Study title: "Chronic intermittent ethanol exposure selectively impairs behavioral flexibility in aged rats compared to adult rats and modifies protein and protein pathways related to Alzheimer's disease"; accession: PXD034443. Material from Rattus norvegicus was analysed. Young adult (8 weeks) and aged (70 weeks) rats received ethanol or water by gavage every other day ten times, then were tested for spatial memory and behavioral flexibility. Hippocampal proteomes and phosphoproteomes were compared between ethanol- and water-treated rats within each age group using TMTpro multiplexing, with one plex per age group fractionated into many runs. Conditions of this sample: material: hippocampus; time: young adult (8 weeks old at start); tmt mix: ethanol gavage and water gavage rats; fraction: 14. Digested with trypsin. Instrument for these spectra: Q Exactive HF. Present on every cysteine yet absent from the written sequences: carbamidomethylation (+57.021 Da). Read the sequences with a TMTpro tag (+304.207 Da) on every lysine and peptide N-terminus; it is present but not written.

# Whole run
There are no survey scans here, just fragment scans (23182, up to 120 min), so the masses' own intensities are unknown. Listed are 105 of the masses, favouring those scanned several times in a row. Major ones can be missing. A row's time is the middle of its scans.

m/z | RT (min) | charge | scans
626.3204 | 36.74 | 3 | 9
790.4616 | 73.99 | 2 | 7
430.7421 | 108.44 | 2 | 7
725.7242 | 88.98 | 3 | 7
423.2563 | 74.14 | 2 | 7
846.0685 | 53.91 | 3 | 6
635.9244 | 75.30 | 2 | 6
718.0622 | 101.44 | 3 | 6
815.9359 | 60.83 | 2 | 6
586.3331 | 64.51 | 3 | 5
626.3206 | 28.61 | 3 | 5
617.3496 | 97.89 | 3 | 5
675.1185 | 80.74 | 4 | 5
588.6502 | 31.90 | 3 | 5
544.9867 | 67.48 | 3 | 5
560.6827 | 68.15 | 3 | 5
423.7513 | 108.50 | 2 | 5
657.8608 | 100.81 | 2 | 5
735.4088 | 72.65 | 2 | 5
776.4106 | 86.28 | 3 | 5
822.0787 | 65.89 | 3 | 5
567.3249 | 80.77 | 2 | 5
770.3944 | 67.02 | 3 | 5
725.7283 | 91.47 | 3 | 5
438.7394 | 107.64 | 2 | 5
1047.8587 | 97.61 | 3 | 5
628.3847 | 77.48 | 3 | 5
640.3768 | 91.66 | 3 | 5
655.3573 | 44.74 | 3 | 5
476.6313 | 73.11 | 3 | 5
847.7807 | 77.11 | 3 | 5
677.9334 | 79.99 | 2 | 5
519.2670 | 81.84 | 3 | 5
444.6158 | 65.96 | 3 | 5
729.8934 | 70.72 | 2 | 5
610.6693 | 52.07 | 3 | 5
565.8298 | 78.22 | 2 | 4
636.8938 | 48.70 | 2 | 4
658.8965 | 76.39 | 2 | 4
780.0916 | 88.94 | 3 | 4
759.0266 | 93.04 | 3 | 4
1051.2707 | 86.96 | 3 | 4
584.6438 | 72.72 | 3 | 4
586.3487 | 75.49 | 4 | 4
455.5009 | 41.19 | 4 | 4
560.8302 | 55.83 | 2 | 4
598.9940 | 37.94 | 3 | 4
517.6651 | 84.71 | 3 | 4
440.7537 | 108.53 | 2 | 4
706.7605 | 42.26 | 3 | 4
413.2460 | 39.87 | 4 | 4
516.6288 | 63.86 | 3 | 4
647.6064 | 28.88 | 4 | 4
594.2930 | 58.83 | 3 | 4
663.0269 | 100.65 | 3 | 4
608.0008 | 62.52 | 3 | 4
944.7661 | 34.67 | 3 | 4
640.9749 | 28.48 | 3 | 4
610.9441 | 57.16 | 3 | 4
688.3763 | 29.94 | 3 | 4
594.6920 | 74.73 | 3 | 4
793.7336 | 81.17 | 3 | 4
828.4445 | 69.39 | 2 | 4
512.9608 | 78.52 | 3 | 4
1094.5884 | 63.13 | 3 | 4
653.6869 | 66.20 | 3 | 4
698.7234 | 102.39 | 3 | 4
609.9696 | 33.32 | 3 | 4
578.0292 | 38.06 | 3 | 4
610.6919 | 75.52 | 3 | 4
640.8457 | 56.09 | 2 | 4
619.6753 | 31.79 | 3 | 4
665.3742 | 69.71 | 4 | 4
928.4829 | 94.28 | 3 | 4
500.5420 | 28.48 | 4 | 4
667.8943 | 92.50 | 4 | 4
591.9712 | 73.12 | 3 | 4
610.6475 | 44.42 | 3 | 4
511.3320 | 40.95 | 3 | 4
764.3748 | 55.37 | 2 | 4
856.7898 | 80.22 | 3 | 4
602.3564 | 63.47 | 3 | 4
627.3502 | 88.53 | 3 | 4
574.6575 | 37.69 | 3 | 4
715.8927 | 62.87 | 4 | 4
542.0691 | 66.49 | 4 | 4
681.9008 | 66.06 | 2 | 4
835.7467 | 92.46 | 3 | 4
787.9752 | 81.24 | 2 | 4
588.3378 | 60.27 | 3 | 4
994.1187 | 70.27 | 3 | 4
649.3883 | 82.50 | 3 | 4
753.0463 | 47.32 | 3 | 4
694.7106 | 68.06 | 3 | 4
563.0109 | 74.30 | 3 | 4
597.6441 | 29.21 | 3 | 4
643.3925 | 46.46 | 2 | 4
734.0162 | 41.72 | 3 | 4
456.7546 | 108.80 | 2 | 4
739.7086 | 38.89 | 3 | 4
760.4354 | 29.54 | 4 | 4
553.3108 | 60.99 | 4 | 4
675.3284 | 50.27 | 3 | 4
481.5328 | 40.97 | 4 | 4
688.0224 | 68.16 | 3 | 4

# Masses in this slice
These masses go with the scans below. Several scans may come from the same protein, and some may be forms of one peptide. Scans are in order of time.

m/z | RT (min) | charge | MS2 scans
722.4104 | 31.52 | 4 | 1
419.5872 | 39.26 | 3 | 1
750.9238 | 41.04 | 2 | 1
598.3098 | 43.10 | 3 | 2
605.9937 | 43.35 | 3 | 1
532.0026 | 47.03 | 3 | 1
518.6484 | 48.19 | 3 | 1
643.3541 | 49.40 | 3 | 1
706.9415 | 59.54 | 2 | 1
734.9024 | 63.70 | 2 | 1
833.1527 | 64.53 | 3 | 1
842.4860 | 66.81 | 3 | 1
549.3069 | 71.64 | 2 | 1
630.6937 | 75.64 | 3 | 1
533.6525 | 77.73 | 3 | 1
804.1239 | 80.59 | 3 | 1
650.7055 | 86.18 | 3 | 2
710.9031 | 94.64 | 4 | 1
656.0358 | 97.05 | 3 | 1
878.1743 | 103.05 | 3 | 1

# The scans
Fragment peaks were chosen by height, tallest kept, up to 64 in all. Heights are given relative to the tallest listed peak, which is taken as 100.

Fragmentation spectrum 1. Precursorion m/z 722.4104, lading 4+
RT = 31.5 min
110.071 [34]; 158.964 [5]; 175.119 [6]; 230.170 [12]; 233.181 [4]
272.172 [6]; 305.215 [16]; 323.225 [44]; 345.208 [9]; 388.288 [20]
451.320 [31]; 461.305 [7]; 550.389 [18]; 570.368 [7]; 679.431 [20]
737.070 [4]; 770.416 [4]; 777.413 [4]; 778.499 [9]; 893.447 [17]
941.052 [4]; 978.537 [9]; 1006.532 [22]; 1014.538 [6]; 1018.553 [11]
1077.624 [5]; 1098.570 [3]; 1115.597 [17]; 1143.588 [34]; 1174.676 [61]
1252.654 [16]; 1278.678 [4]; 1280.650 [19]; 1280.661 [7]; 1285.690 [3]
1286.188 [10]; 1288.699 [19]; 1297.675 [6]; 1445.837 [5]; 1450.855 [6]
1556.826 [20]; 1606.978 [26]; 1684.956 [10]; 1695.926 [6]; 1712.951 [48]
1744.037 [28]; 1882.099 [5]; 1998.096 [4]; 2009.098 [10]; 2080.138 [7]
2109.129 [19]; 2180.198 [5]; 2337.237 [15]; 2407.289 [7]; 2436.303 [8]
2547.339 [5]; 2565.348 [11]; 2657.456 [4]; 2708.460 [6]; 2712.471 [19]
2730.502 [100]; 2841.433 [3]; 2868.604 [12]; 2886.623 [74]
Sequences that fit:
  CGSLGNIHHKPGGGQVEVK - secure
Source protein: Microtubule-associated protein tau (Mapt, P19332)
Ion assignments: 110.071 (Imm-H), 305.215 (cleaved tag), 451.320 (y1), 550.389 (y2), 570.368 (int(HK)), 679.431 (y3), 778.499 (y4), 893.447 (b6), 941.052 (y12++), 978.537 (a7), 1006.532 (b7), 1077.624 (y8), 1115.597 (a8), 1143.588 (b8), 1174.676 (y9), 1252.654 (a9), 1280.650 (b9), 1606.978 (y10), 1684.956 (a10), 1695.926 (b10-NH3), 1712.951 (b10), 1744.037 (y11), 2109.129 (b15), 2337.237 (b17), 2436.303 (b18), 2886.623 (precursor)

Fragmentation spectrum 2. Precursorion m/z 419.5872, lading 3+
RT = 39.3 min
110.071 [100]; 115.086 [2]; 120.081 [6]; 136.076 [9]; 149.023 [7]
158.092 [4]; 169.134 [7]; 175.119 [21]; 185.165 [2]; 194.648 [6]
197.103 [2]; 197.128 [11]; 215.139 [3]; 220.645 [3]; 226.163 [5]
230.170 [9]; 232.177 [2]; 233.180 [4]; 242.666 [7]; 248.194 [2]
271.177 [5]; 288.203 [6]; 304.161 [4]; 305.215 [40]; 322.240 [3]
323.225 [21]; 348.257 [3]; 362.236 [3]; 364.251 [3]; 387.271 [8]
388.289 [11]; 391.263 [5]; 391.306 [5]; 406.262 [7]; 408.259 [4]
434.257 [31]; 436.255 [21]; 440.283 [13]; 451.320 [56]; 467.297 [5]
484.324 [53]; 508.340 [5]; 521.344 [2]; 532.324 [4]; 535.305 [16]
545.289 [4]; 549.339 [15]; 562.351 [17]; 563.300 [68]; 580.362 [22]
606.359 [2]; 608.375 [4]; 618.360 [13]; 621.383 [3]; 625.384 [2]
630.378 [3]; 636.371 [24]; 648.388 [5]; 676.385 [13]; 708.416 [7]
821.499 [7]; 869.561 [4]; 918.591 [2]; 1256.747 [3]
Sequences that fit:
  MLSHPVIR - secure
Source protein: E3 ubiquitin-protein ligase HUWE1 (Huwe1, P51593)
Ion assignments: 110.071 (Imm-H), 158.092 (y1-NH3), 169.134 (int(PV-CO)), 175.119 (y1), 197.128 (int(PV)), 242.666 (y4++), 271.177 (y2-NH3), 288.203 (y2), 305.215 (cleaved tag), 387.271 (y3), 408.259 (a1), 436.255 (b1), 467.297 (y4-NH3), 484.324 (y4), 521.344 (a2), 549.339 (b2), 608.375 (a3), 618.360 (b3-H2O), 621.383 (y5), 636.371 (b3), 708.416 (y6), 821.499 (y7), 1256.747 (precursor)

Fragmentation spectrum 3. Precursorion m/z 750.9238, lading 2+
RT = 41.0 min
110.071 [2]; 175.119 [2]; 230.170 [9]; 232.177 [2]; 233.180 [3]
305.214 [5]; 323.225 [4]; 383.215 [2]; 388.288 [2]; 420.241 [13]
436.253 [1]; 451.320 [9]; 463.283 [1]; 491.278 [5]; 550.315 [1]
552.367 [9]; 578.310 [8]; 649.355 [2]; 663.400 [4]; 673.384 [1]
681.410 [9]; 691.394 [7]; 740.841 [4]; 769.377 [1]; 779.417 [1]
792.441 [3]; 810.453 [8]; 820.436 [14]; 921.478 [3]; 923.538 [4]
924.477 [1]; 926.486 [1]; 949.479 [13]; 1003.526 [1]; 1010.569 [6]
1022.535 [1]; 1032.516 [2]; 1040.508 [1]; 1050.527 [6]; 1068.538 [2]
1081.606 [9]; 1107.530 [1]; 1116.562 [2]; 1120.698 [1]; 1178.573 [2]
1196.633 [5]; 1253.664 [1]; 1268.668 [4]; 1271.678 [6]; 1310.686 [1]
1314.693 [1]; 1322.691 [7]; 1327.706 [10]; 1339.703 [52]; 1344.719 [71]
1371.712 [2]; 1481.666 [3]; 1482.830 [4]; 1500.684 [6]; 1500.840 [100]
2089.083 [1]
Sequences that fit:
  DASLEETK - secure
Source protein: E3 ubiquitin-protein ligase HUWE1 (Huwe1, P51593)
Ion assignments: 305.214 (cleaved tag), 420.241 (b1), 451.320 (y1), 463.283 (a2), 491.278 (b2), 550.315 (a3), 552.367 (y2), 578.310 (b3), 663.400 (y3-H2O), 673.384 (b4-H2O), 681.410 (y3), 691.394 (b4), 792.441 (y4-H2O), 810.453 (y4), 820.436 (b5), 921.478 (a6), 923.538 (y5), 949.479 (b6), 1010.569 (y6), 1022.535 (a7), 1032.516 (b7-H2O), 1050.527 (b7), 1081.606 (y7), 1500.840 (precursor)

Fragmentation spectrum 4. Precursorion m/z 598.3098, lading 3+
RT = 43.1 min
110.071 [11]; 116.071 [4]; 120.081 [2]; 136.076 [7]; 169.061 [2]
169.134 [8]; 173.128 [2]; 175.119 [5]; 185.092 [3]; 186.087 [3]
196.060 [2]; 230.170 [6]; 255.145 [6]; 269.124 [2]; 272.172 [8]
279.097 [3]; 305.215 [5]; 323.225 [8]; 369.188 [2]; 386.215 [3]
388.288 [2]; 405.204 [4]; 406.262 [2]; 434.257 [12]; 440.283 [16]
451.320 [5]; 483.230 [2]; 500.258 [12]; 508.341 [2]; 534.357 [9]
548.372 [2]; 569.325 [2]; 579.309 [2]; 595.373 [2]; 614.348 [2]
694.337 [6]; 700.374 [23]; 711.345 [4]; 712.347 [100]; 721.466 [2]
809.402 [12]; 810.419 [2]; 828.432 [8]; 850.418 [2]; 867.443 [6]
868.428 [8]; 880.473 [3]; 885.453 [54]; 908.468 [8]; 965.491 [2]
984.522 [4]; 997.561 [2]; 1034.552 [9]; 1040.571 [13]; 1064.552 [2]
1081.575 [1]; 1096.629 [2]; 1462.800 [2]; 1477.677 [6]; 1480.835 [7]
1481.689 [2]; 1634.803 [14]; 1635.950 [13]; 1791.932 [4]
Sequences that fit:
  EYDPVGQTVNNPR - secure
Source protein: Exportin-2 (Cse1l, A0ABK0L107)
Ion assignments: 136.076 (Imm-Y), 175.119 (y1), 186.087 (int(GQ)), 255.145 (y2-NH3), 272.172 (y2), 279.097 (int(YD)), 305.215 (cleaved tag), 369.188 (y3-NH3), 386.215 (y3), 406.262 (a1), 434.257 (b1), 483.230 (y4-NH3), 500.258 (y4), 569.325 (a2), 579.309 (b2-H2O), 694.337 (b3-H2O), 700.374 (y6), 712.347 (b3), 809.402 (b4), 810.419 (y7-H2O), 828.432 (y7), 867.443 (y8-H2O), 868.428 (y8-NH3), 880.473 (a5), 885.453 (y8), 908.468 (b5), 965.491 (b6), 984.522 (y9), 1064.552 (y10-NH3), 1081.575 (y10)

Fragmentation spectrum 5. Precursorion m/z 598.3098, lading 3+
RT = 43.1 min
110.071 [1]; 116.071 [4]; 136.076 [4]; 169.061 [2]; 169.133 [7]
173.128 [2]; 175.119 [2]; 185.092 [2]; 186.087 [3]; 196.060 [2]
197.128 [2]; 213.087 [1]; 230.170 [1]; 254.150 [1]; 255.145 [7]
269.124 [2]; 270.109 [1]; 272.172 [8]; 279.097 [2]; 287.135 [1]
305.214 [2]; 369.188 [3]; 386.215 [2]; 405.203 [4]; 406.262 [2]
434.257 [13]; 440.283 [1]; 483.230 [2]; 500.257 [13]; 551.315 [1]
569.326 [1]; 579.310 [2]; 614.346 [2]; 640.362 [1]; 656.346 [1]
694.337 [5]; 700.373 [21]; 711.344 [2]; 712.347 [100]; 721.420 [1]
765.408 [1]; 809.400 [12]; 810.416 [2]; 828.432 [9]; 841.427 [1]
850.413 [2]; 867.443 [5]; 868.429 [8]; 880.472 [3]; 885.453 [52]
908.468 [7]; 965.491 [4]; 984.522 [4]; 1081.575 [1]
Same precursor as scan 4 and at about the same time. The peaks in common include that scan's y2, y3, y4, y6, y7, y8, y9 and y10.
Sequences that fit:
  EYDPVGQTVNNPR - secure
Source protein: Exportin-2 (Cse1l, A0ABK0L107)
Ion assignments: 136.076 (Imm-Y), 169.133 (int(PV-CO)), 175.119 (y1), 185.092 (int(DP-CO)), 186.087 (int(GQ)), 197.128 (int(PV)), 213.087 (int(DP)), 254.150 (int(PVG)), 255.145 (y2-NH3), 269.124 (int(GQT-H2O)), 272.172 (y2), 279.097 (int(YD)), 287.135 (int(GQT)), 305.214 (cleaved tag), 369.188 (y3-NH3), 386.215 (y3), 406.262 (a1), 434.257 (b1), 483.230 (y4-NH3), 500.257 (y4), 569.326 (a2), 579.310 (b2-H2O), 694.337 (b3-H2O), 700.373 (y6), 712.347 (b3), 809.400 (b4), 810.416 (y7-H2O), 828.432 (y7), 867.443 (y8-H2O), 868.429 (y8-NH3), 880.472 (a5), 885.453 (y8), 908.468 (b5), 965.491 (b6), 984.522 (y9), 1081.575 (y10)

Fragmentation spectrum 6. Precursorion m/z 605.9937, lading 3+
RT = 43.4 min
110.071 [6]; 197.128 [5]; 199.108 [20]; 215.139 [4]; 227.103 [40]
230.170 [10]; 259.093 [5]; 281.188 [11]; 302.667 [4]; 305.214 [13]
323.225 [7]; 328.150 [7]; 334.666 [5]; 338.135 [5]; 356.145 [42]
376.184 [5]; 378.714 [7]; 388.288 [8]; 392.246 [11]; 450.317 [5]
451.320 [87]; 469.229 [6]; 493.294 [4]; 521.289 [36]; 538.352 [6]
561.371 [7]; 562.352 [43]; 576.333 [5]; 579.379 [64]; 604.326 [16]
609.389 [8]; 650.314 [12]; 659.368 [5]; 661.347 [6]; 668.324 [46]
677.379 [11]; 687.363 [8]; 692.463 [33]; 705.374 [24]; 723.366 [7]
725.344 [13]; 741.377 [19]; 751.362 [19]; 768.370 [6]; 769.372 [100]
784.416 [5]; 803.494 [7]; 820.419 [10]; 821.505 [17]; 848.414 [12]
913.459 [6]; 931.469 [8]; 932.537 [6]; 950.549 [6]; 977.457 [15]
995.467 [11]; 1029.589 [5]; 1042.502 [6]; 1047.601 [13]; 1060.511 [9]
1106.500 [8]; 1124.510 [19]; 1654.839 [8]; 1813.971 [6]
Sequences that fit:
  SEM(ox)TPEELQK - secure
Source protein: snRNP core protein D2 (Snrpd2, A0ABK0LAP5)
Ion assignments: 199.108 (int(TP)), 227.103 (int(PE)), 259.093 (int(EE)), 305.214 (cleaved tag), 328.150 (int(TPE)), 338.135 (int(PEE-H2O)), 356.145 (int(PEE)), 392.246 (b1), 451.320 (y1), 469.229 (int(PEEL)), 493.294 (a2), 521.289 (b2), 561.371 (y2-H2O), 562.352 (y2-NH3), 579.379 (y2), 604.326 (b3-CH4SO), 650.314 (b3-H2O), 668.324 (b3), 692.463 (y3), 705.374 (b4-CH4SO), 741.377 (a4), 751.362 (b4-H2O), 769.372 (b4), 803.494 (y4-H2O), 821.505 (y4), 848.414 (b5-H2O), 931.469 (b6-CH4SO), 932.537 (y5-H2O), 950.549 (y5), 977.457 (b6-H2O), 995.467 (b6), 1029.589 (y6-H2O), 1047.601 (y6), 1060.511 (b7-CH4SO), 1106.500 (b7-H2O), 1124.510 (b7)

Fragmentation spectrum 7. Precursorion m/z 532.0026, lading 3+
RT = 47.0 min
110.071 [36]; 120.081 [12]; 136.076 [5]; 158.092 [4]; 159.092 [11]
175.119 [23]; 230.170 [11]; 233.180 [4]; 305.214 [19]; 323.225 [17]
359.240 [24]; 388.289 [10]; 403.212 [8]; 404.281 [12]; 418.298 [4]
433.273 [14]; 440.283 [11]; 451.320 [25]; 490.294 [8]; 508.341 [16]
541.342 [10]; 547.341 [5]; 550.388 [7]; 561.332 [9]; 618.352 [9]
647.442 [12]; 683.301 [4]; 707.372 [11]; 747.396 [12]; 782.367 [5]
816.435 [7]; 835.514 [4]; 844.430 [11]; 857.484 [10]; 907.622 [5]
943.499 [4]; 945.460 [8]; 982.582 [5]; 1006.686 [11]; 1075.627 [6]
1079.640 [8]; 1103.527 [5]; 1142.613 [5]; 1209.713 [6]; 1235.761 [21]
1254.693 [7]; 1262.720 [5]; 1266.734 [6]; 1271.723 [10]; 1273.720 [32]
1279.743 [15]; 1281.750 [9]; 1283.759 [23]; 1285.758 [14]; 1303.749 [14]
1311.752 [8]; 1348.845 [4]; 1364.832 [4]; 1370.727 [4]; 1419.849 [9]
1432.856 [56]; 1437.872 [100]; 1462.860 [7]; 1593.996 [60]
Sequences that fit:
  KGLVNDLAR - probable
Source protein: E3 ubiquitin-protein ligase HUWE1 (Huwe1, P51593)
Ion assignments: 158.092 (y1-NH3), 175.119 (y1), 305.214 (cleaved tag), 359.240 (y3), 857.484 (y8), 907.622 (b3), 1006.686 (b4), 1235.761 (b6), 1348.845 (b7), 1593.996 (precursor)

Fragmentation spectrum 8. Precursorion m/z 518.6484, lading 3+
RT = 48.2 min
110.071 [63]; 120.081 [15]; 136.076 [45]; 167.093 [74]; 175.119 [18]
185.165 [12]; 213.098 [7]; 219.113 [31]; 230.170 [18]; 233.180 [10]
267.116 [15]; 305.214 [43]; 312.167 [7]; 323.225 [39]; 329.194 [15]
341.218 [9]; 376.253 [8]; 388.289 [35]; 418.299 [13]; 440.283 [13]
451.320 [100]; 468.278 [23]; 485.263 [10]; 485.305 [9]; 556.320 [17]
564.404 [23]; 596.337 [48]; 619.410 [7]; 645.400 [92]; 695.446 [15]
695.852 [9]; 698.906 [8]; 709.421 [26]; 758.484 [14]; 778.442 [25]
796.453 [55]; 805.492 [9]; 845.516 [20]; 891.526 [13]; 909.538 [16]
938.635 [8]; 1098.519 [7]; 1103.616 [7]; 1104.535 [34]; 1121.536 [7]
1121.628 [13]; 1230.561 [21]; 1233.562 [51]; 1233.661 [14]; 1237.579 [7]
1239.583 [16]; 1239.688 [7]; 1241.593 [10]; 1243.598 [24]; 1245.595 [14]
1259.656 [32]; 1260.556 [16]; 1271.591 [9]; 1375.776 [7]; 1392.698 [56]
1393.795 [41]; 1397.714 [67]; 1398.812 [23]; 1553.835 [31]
Sequences that fit:
  AGIYSGHLK - uncertain
Source protein: UV-stimulated scaffold protein A (Uvssa, D3ZND0), if the peptide is right
Ion assignments: 110.071 (Imm-H), 136.076 (Imm-Y), 305.214 (cleaved tag), 376.253 (b1), 451.320 (y1), 564.404 (y2), 709.421 (b4), 758.484 (y4), 778.442 (b5-H2O), 796.453 (b5), 845.516 (y5), 1103.616 (b8)

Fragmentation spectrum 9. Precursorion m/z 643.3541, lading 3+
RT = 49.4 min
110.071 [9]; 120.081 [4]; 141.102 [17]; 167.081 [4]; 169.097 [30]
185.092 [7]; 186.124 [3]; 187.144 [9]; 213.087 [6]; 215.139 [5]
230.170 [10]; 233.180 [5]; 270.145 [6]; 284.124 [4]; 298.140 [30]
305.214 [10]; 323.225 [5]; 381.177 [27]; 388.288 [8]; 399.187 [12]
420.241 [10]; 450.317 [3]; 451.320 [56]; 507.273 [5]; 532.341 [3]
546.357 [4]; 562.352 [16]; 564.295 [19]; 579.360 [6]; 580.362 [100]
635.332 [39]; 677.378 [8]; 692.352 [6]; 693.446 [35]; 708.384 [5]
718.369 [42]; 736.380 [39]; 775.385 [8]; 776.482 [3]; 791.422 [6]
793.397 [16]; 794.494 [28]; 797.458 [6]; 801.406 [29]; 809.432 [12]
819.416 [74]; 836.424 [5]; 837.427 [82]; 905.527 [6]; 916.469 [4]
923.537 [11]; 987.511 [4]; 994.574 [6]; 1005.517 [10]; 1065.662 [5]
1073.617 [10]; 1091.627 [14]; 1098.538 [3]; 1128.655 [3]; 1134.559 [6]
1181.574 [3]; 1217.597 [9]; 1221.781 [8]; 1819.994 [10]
Sequences that fit:
  DSGATTPAETLEK - secure
Source protein: Junction mediating and regulatory protein, p53 cofactor (Jmy, M0R8J3)
Ion assignments: 141.102 (int(PA-CO)), 169.097 (int(PA)), 187.144 (int(TL-CO)), 215.139 (int(TL)), 270.145 (int(TPA)), 298.140 (int(PAE)), 305.214 (cleaved tag), 399.187 (int(TPAE)), 420.241 (b1), 451.320 (y1), 507.273 (b2), 562.352 (y2-H2O), 564.295 (b3), 580.362 (y2), 635.332 (b4), 693.446 (y3), 708.384 (a5), 718.369 (b5-H2O), 736.380 (b5), 776.482 (y4-H2O), 794.494 (y4), 809.432 (a6), 819.416 (b6-H2O), 837.427 (b6), 905.527 (y5-H2O), 916.469 (b7-H2O), 923.537 (y5), 987.511 (b8-H2O), 994.574 (y6), 1005.517 (b8), 1073.617 (y7-H2O), 1091.627 (y7), 1134.559 (b9), 1217.597 (b10-H2O)

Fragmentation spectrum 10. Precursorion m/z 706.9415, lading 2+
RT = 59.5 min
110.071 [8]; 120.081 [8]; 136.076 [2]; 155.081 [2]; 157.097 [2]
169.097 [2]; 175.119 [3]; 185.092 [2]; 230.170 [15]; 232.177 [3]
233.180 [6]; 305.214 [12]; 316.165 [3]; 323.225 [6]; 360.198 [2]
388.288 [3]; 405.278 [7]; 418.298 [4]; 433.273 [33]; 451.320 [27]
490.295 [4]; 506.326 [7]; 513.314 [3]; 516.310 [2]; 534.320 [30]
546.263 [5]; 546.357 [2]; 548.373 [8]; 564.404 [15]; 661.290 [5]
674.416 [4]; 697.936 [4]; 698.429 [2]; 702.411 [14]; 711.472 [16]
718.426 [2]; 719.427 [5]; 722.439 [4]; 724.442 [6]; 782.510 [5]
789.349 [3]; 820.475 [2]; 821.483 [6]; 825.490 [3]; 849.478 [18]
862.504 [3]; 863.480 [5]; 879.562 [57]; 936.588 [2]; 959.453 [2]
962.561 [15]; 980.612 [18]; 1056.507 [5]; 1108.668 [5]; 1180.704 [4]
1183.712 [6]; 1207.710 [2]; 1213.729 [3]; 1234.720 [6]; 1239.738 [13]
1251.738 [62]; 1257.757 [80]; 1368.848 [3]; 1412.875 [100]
Sequences that fit:
  QTPAFLK - secure
Source protein: NACHT and WD repeat domain containing 2 (Nwd2, A0A0G2JZT1)
Ion assignments: 120.081 (Imm-F), 305.214 (cleaved tag), 316.165 (int(PAF)), 405.278 (a1), 433.273 (b1), 451.320 (y1), 506.326 (a2), 516.310 (b2-H2O), 534.320 (b2), 564.404 (y2), 674.416 (a4), 697.936 (precursor-H2O++), 698.429 (precursor-NH3++), 702.411 (b4), 711.472 (y3), 782.510 (y4), 821.483 (a5), 849.478 (b5), 879.562 (y5), 962.561 (b6), 980.612 (y6), 1412.875 (precursor)

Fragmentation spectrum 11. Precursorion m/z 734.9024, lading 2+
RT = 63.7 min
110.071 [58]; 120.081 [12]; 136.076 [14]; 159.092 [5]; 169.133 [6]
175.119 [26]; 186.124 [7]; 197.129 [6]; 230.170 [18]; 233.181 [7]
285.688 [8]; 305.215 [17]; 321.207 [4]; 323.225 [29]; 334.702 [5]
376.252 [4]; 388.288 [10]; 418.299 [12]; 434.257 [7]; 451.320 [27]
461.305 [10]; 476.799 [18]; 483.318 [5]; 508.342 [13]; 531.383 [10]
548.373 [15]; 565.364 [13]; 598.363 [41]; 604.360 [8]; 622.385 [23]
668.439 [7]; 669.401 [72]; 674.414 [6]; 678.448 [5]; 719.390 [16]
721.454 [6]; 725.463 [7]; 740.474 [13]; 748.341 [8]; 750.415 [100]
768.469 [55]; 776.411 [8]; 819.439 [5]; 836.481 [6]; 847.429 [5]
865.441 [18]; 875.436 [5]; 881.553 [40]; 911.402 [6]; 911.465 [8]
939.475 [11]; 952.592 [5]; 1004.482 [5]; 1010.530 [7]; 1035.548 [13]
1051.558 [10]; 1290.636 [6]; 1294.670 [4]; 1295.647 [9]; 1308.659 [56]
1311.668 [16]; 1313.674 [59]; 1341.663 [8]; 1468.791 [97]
Sequences that fit:
  EGLN(deam)GYLIER - secure
Source protein: NACHT and WD repeat domain containing 2 (Nwd2, A0A0G2JZT1)
Ion assignments: 136.076 (Imm-Y), 175.119 (y1), 305.215 (cleaved tag), 434.257 (b1), 604.360 (b3), 719.390 (b4), 750.415 (y6), 776.411 (b5), 847.429 (y7-H2O), 865.441 (y7), 939.475 (b6), 1035.548 (y9), 1468.791 (precursor)

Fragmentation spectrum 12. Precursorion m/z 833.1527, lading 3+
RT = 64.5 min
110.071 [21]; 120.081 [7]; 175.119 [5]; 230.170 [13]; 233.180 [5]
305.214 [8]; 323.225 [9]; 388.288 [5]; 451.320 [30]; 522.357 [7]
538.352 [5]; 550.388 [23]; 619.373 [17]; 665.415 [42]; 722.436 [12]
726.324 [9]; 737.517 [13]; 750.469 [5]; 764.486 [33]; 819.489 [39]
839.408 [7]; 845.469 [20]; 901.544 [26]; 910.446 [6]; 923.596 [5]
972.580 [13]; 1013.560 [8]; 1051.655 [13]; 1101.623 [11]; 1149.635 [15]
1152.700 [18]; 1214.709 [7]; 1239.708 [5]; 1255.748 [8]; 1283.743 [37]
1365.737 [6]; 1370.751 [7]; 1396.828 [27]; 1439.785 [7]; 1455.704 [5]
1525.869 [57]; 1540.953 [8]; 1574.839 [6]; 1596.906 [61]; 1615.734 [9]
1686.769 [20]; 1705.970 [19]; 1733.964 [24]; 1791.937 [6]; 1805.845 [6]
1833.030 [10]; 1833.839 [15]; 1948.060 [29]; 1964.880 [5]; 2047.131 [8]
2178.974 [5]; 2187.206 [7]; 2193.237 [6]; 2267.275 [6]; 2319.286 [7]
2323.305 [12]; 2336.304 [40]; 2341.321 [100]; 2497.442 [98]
Sequences that fit:
  KWQTMIEAHVDVK - secure
Source protein: Small ribosomal subunit protein eS1 (Rps3a, P49242)
Ion assignments: 110.071 (Imm-H), 305.214 (cleaved tag), 451.320 (y1), 550.388 (y2), 665.415 (y3), 737.517 (b1), 764.486 (y4), 901.544 (y5), 923.596 (b2), 972.580 (y6), 1051.655 (b3), 1101.623 (y7), 1152.700 (b4), 1214.709 (y8), 1255.748 (a5), 1283.743 (b5), 1396.828 (b6), 1525.869 (b7), 1596.906 (b8), 1705.970 (a9), 1733.964 (b9), 1833.030 (b10), 1948.060 (b11), 2047.131 (b12), 2497.442 (precursor)

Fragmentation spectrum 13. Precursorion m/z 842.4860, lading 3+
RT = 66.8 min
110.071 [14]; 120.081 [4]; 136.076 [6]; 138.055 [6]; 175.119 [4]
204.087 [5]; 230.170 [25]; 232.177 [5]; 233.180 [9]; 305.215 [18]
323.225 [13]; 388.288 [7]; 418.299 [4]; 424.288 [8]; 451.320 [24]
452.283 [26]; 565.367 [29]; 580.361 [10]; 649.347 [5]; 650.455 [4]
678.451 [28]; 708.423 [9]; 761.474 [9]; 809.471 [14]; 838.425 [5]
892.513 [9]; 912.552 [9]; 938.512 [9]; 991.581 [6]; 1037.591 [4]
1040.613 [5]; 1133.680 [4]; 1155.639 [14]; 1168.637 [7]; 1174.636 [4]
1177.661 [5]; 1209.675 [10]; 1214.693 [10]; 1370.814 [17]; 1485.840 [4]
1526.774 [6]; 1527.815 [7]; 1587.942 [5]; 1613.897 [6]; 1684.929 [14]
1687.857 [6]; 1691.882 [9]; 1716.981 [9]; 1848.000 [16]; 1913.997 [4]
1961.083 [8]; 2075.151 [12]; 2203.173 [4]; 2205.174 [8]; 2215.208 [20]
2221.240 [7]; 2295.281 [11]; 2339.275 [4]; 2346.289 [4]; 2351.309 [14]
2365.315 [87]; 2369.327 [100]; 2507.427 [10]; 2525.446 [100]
Sequences that fit:
  FLIYAQDKETQEK - secure
Source protein: Cadherin-2 (Cdh2, Q9Z1Y3)
Ion assignments: 120.081 (Imm-F), 136.076 (Imm-Y), 305.215 (cleaved tag), 424.288 (a1), 451.320 (y1), 452.283 (b1), 565.367 (b2), 580.361 (y2), 650.455 (a3), 678.451 (b3), 708.423 (y3), 809.471 (y4), 912.552 (b5), 938.512 (y5), 1037.591 (y12++), 1040.613 (b6), 1155.639 (b7), 1370.814 (y6), 1485.840 (y7), 1587.942 (b8), 1613.897 (y8), 1684.929 (y9), 1716.981 (b9), 1848.000 (y10), 1961.083 (y11), 2525.446 (precursor)

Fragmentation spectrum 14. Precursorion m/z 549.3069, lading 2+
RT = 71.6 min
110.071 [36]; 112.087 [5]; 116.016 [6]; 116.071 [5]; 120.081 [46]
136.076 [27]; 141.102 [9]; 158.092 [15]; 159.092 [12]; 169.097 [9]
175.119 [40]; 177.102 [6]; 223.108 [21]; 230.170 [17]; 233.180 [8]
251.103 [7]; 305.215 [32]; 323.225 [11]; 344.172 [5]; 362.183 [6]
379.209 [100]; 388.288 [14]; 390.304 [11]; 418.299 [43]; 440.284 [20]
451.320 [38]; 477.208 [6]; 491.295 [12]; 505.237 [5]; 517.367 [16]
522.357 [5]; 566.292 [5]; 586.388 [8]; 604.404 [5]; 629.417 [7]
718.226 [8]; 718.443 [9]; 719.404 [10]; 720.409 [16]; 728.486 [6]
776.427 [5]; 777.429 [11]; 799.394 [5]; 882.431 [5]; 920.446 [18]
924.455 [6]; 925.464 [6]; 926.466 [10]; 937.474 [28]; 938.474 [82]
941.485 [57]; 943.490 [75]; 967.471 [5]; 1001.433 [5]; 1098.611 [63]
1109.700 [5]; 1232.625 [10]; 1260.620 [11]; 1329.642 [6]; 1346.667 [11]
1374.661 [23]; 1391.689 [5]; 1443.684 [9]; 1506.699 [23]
Sequences that fit: no confident match

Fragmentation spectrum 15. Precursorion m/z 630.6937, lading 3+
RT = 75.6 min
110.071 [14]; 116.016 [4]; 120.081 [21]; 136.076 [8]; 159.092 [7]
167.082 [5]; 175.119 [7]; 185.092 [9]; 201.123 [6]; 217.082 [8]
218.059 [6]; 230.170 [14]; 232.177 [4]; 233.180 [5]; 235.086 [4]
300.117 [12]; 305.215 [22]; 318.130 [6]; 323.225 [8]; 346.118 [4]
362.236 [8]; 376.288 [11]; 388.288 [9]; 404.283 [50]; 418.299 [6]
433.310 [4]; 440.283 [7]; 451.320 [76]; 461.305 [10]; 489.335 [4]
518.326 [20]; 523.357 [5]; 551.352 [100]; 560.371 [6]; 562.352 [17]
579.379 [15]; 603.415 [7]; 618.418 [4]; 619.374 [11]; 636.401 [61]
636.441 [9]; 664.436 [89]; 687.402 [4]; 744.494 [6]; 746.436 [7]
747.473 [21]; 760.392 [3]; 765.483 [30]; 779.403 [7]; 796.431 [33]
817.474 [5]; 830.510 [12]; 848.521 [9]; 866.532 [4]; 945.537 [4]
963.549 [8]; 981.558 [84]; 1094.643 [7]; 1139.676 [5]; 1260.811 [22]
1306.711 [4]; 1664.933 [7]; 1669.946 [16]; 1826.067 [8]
Sequences that fit:
  VFITTDLCGQK - secure
Source protein: Anaphase-promoting complex subunit 1 (Anapc1, A6HQ36)
Ion assignments: 120.081 (Imm-F), 217.082 (int(TD)), 218.059 (int(CG)), 300.117 (int(TTD-H2O)), 305.215 (cleaved tag), 318.130 (int(TTD)), 346.118 (int(CGQ)), 376.288 (a1), 404.283 (b1), 433.310 (y1-H2O), 451.320 (y1), 523.357 (a2), 551.352 (b2), 562.352 (y2-NH3), 579.379 (y2), 619.374 (y3-NH3), 636.401 (y3), 636.441 (a3), 664.436 (b3), 747.473 (b4-H2O), 765.483 (b4), 779.403 (y4-NH3), 796.431 (y4), 848.521 (b5-H2O), 866.532 (b5), 945.537 (precursor++), 963.549 (b6-H2O), 981.558 (b6), 1094.643 (b7)

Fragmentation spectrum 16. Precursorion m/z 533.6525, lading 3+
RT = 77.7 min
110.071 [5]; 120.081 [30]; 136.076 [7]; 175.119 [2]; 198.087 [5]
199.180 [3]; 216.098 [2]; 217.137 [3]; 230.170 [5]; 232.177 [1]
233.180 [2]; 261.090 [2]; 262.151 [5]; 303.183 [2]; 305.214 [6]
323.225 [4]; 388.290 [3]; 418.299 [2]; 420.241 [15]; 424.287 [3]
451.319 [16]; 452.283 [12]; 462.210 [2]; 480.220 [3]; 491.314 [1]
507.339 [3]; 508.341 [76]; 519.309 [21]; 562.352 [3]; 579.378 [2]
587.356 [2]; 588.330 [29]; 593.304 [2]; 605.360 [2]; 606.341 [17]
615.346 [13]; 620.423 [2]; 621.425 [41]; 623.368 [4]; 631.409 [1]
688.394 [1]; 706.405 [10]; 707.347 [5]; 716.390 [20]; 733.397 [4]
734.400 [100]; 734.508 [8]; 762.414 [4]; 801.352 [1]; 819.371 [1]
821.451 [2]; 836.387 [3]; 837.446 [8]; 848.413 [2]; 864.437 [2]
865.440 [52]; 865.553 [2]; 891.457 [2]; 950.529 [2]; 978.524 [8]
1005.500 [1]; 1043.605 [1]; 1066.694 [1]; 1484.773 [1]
Sequences that fit:
  DVSQMLLGK - secure
Source protein: DNA repair protein SWI5 homolog (Swi5, Q63ZV7)
Ion assignments: 198.087 (int(SQ-H2O)), 216.098 (int(SQ)), 305.214 (cleaved tag), 420.241 (b1), 451.319 (y1), 491.314 (a2), 508.341 (y2), 519.309 (b2), 588.330 (b3-H2O), 606.341 (b3), 621.425 (y3), 706.405 (a4), 716.390 (b4-H2O), 734.400 (b4), 734.508 (y4), 837.446 (a5), 848.413 (b5-NH3), 865.440 (b5), 865.553 (y5), 950.529 (a6), 978.524 (b6)

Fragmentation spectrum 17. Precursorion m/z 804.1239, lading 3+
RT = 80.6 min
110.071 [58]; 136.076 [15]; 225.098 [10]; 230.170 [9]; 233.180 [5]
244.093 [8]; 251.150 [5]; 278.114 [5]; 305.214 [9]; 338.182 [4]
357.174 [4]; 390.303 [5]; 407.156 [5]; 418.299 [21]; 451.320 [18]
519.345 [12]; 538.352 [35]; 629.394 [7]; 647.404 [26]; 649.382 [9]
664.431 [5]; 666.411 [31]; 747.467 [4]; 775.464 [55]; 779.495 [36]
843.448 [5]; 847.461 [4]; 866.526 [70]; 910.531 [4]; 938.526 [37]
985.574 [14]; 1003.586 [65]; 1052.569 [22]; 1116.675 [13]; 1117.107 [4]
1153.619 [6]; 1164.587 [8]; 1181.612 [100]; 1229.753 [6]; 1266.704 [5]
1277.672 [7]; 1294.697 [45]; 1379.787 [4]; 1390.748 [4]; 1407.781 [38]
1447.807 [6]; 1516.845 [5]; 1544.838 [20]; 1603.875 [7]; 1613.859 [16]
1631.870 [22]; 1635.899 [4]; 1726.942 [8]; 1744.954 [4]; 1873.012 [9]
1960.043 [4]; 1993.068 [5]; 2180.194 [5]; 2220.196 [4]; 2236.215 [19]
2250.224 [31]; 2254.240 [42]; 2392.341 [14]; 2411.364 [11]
Sequences that fit:
  LTQQYNELLHSLQSK - secure
Source protein: Clusterin (Clu, P05371)
Ion assignments: 110.071 (Imm-H), 136.076 (Imm-Y), 225.098 (int(HS)), 244.093 (int(NE)), 251.150 (int(LH)), 278.114 (int(YN)), 305.214 (cleaved tag), 338.182 (int(LHS)), 390.303 (a1), 407.156 (int(YNE)), 418.299 (b1), 451.320 (y1), 519.345 (b2), 538.352 (y2), 629.394 (b3-H2O), 647.404 (b3), 649.382 (y3-NH3), 666.411 (y3), 747.467 (a4), 775.464 (b4), 779.495 (y4), 866.526 (y5), 910.531 (a5), 938.526 (b5), 985.574 (y6-H2O), 1003.586 (y6), 1052.569 (b6), 1116.675 (y7), 1153.619 (a7), 1164.587 (b7-NH3), 1181.612 (b7), 1229.753 (y8), 1266.704 (a8), 1277.672 (b8-NH3), 1294.697 (b8), 1379.787 (a9), 1390.748 (b9-NH3), 1407.781 (b9), 1516.845 (a10), 1544.838 (b10), 1603.875 (a11), 1613.859 (b11-H2O), 1631.870 (b11), 1635.899 (y11), 1726.942 (b12-H2O), 1744.954 (b12), 1873.012 (b13), 1960.043 (b14), 1993.068 (y14)

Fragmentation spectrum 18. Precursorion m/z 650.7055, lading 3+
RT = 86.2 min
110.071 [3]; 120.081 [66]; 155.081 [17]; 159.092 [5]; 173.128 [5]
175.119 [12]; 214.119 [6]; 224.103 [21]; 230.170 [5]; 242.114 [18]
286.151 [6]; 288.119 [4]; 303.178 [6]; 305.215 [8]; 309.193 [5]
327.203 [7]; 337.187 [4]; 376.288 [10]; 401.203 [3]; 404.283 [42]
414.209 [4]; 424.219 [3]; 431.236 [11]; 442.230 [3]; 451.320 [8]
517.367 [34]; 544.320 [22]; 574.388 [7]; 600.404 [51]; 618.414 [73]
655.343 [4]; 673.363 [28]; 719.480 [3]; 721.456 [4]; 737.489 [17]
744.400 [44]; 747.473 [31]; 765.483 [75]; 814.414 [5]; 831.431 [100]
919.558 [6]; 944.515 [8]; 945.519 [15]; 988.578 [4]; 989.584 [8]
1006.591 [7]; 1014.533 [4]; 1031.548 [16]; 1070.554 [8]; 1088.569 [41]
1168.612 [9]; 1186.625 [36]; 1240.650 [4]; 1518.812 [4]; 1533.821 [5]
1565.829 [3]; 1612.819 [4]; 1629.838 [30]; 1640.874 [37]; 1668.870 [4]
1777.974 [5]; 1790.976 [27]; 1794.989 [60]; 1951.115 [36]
Sequences that fit:
  VITFPGSLSAELQQR - secure
Source protein: NACHT and WD repeat domain containing 2 (Nwd2, A0A0G2JZT1)
Ion assignments: 120.081 (Imm-F), 155.081 (int(PG)), 175.119 (y1), 224.103 (int(PGS-H2O)), 242.114 (int(PGS)), 286.151 (y2-NH3), 288.119 (int(SAE)), 303.178 (y2), 305.215 (cleaved tag), 337.187 (y5++), 376.288 (a1), 401.203 (int(LSAE)), 404.283 (b1), 414.209 (y3-NH3), 431.236 (y3), 442.230 (int(AELQ)), 517.367 (b2), 544.320 (y4), 600.404 (b3-H2O), 618.414 (b3), 673.363 (y5), 737.489 (a4), 744.400 (y6), 747.473 (b4-H2O), 765.483 (b4), 831.431 (y7), 919.558 (b6), 944.515 (y8), 988.578 (b7-H2O), 1006.591 (b7), 1031.548 (y9), 1070.554 (y10-H2O), 1088.569 (y10)

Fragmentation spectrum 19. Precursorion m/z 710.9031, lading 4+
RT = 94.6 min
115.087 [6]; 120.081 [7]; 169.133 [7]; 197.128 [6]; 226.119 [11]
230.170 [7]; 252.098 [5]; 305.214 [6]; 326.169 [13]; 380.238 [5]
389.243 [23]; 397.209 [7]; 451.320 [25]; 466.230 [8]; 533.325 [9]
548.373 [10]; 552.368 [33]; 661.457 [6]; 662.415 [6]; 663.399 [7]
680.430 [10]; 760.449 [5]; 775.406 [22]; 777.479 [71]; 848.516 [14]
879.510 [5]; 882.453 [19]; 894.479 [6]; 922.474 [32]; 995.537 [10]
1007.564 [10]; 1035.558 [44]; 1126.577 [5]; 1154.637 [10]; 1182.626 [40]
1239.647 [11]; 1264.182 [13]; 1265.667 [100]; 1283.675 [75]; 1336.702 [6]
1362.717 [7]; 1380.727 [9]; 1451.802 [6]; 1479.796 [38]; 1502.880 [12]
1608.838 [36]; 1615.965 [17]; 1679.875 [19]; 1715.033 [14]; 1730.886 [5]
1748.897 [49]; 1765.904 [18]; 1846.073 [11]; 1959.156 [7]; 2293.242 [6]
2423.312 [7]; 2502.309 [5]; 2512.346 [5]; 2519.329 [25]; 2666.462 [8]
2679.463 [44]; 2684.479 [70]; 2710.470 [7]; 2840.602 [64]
Sequences that fit:
  FAHDFLFTPVEASLLAPQTK - secure
Source protein: Arsenite methyltransferase (As3mt, Q8VHT6)
Ion assignments: 120.081 (Imm-F), 169.133 (int(PV-CO)), 197.128 (int(PV)), 226.119 (int(PQ)), 305.214 (cleaved tag), 326.169 (int(PVE)), 380.238 (y4-H2O++), 389.243 (y4++), 397.209 (int(PVEA)), 451.320 (y1), 552.368 (y2), 662.415 (y3-H2O), 663.399 (y3-NH3), 680.430 (y3), 760.449 (y4-NH3), 775.406 (b4), 777.479 (y4), 848.516 (y5), 894.479 (a5), 922.474 (b5), 1007.564 (a6), 1035.558 (b6), 1154.637 (a7), 1182.626 (b7), 1265.667 (b8-H2O), 1283.675 (b8), 1362.717 (b9-H2O), 1380.727 (b9), 1451.802 (a10), 1479.796 (b10), 1608.838 (b11), 1679.875 (b12), 1748.897 (b13-H2O), 2840.602 (precursor)

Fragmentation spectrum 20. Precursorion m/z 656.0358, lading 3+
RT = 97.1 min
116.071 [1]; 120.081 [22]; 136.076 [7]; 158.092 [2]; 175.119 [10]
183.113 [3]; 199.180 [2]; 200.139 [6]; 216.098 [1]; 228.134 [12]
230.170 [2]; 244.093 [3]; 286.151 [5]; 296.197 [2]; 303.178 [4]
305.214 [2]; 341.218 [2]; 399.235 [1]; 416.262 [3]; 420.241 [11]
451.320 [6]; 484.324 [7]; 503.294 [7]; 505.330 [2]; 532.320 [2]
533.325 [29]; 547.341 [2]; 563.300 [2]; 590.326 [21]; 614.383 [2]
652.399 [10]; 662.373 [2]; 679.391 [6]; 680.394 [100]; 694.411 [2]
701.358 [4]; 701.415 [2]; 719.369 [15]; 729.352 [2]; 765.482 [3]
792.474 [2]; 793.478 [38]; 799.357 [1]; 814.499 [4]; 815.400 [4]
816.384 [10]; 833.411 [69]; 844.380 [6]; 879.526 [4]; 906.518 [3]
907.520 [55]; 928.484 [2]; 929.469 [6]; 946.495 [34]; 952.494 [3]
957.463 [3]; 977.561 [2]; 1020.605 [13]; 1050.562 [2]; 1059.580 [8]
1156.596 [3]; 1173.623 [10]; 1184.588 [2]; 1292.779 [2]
Sequences that fit:
  DLFINLLNESSLQR - secure
Source protein: NACHT and WD repeat domain containing 2 (Nwd2, A0A0G2JZT1)
Ion assignments: 120.081 (Imm-F), 158.092 (y1-NH3), 175.119 (y1), 200.139 (int(IN-CO)), 216.098 (int(NE-CO)), 228.134 (int(IN)), 244.093 (int(NE)), 286.151 (y2-NH3), 303.178 (y2), 305.214 (cleaved tag), 341.218 (int(INL)), 399.235 (y3-NH3), 416.262 (y3), 420.241 (b1), 503.294 (y4), 505.330 (a2), 533.325 (b2), 590.326 (y5), 652.399 (a3), 680.394 (b3), 701.358 (y6-H2O), 719.369 (y6), 765.482 (a4), 793.478 (b4), 815.400 (y7-H2O), 816.384 (y7-NH3), 833.411 (y7), 879.526 (a5), 907.520 (b5), 928.484 (y8-H2O), 929.469 (y8-NH3), 946.495 (y8), 1020.605 (b6), 1059.580 (y9), 1156.596 (y10-NH3), 1173.623 (y10)

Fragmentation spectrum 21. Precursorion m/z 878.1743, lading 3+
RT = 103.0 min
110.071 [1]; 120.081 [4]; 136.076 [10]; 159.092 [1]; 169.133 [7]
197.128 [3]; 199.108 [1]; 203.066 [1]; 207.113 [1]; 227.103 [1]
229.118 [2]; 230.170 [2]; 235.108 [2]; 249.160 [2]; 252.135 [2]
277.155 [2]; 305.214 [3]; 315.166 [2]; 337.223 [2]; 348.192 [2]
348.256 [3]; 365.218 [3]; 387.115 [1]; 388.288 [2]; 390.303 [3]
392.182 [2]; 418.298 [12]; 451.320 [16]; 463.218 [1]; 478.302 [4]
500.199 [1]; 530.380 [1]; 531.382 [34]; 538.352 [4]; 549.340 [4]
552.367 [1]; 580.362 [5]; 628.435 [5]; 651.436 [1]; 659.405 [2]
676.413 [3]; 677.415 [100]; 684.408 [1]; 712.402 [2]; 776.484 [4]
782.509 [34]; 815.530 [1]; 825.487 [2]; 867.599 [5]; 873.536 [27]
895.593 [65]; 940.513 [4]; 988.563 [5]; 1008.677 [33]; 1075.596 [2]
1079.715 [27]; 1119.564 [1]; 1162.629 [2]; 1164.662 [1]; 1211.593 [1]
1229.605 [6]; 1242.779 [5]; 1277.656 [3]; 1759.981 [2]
Sequences that fit:
  ILPPGLLAYLDSSDPVPEK - secure
Source protein: DnaJ heat shock protein family (Hsp40) member C13 (Dnajc13, A0A8I6AFJ7)
Ion assignments: 136.076 (Imm-Y), 169.133 (int(PV-CO)), 197.128 (int(PV)), 199.108 (int(PE-CO)), 203.066 (int(DS)), 207.113 (int(AY-CO)), 227.103 (int(PE)), 229.118 (int(LD)), 235.108 (int(AY)), 249.160 (int(YL-CO)), 252.135 (int(PPG)), 277.155 (int(YL)), 305.214 (cleaved tag), 348.192 (int(LAY)), 365.218 (int(LPPG)), 390.303 (a1), 392.182 (int(YLD)), 418.298 (b1), 451.320 (y1), 463.218 (int(AYLD)), 478.302 (int(PPGLL)), 531.382 (b2), 549.340 (int(PPGLLA)), 580.362 (y2), 628.435 (b3), 659.405 (y3-H2O), 677.415 (y3), 776.484 (y4), 782.509 (b5), 867.599 (a6), 873.536 (y5), 895.593 (b6), 988.563 (y6), 1008.677 (b7), 1075.596 (y7), 1079.715 (b8), 1162.629 (y8), 1242.779 (b9), 1277.656 (y9), 1759.981 (b14)

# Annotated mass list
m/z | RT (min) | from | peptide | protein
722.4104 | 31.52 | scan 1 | CGSLGNIHHKPGGGQVEVK | Mapt
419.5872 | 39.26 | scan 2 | MLSHPVIR | Huwe1
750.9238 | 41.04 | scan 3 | DASLEETK | Huwe1
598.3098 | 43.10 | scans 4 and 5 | EYDPVGQTVNNPR | Cse1l
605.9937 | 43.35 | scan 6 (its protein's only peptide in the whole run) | SEM(ox)TPEELQK | Snrpd2 (rests on one peptide)
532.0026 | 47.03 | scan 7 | KGLVNDLAR | Huwe1
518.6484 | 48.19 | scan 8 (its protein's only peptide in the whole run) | AGIYSGHLK (uncertain) | Uvssa, if the peptide is right (rests on one peptide)
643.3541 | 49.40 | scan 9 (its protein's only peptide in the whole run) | DSGATTPAETLEK | Jmy (rests on one peptide)
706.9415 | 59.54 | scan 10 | QTPAFLK | Nwd2
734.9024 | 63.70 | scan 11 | EGLN(deam)GYLIER | Nwd2
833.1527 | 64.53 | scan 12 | KWQTMIEAHVDVK | Rps3a
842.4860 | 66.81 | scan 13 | FLIYAQDKETQEK | Cdh2
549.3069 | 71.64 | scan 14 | unlabelled | -
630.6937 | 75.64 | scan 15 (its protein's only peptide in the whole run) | VFITTDLCGQK | Anapc1 (rests on one peptide)
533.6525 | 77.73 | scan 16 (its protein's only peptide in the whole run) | DVSQMLLGK | Swi5 (rests on one peptide)
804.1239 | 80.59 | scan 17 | LTQQYNELLHSLQSK | Clu
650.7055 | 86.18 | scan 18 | VITFPGSLSAELQQR | Nwd2
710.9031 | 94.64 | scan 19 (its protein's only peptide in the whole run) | FAHDFLFTPVEASLLAPQTK | As3mt (rests on one peptide)
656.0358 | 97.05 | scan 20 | DLFINLLNESSLQR | Nwd2
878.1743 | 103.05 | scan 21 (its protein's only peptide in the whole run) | ILPPGLLAYLDSSDPVPEK | Dnajc13 (rests on one peptide)

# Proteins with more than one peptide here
- Scans 2, 3 and 7: 3 peptides of E3 ubiquitin-protein ligase HUWE1 (Huwe1, P51593). These scans cover residues 1810-1817, 2296-2304 and 3515-3522 of its 4454 residues.
- Scans 10, 11, 18 and 20: 4 peptides of NACHT and WD repeat domain containing 2 (Nwd2, A0A0G2JZT1). These scans cover residues 260-266, 506-519, 725-734 and 915-929 of its 1754 residues.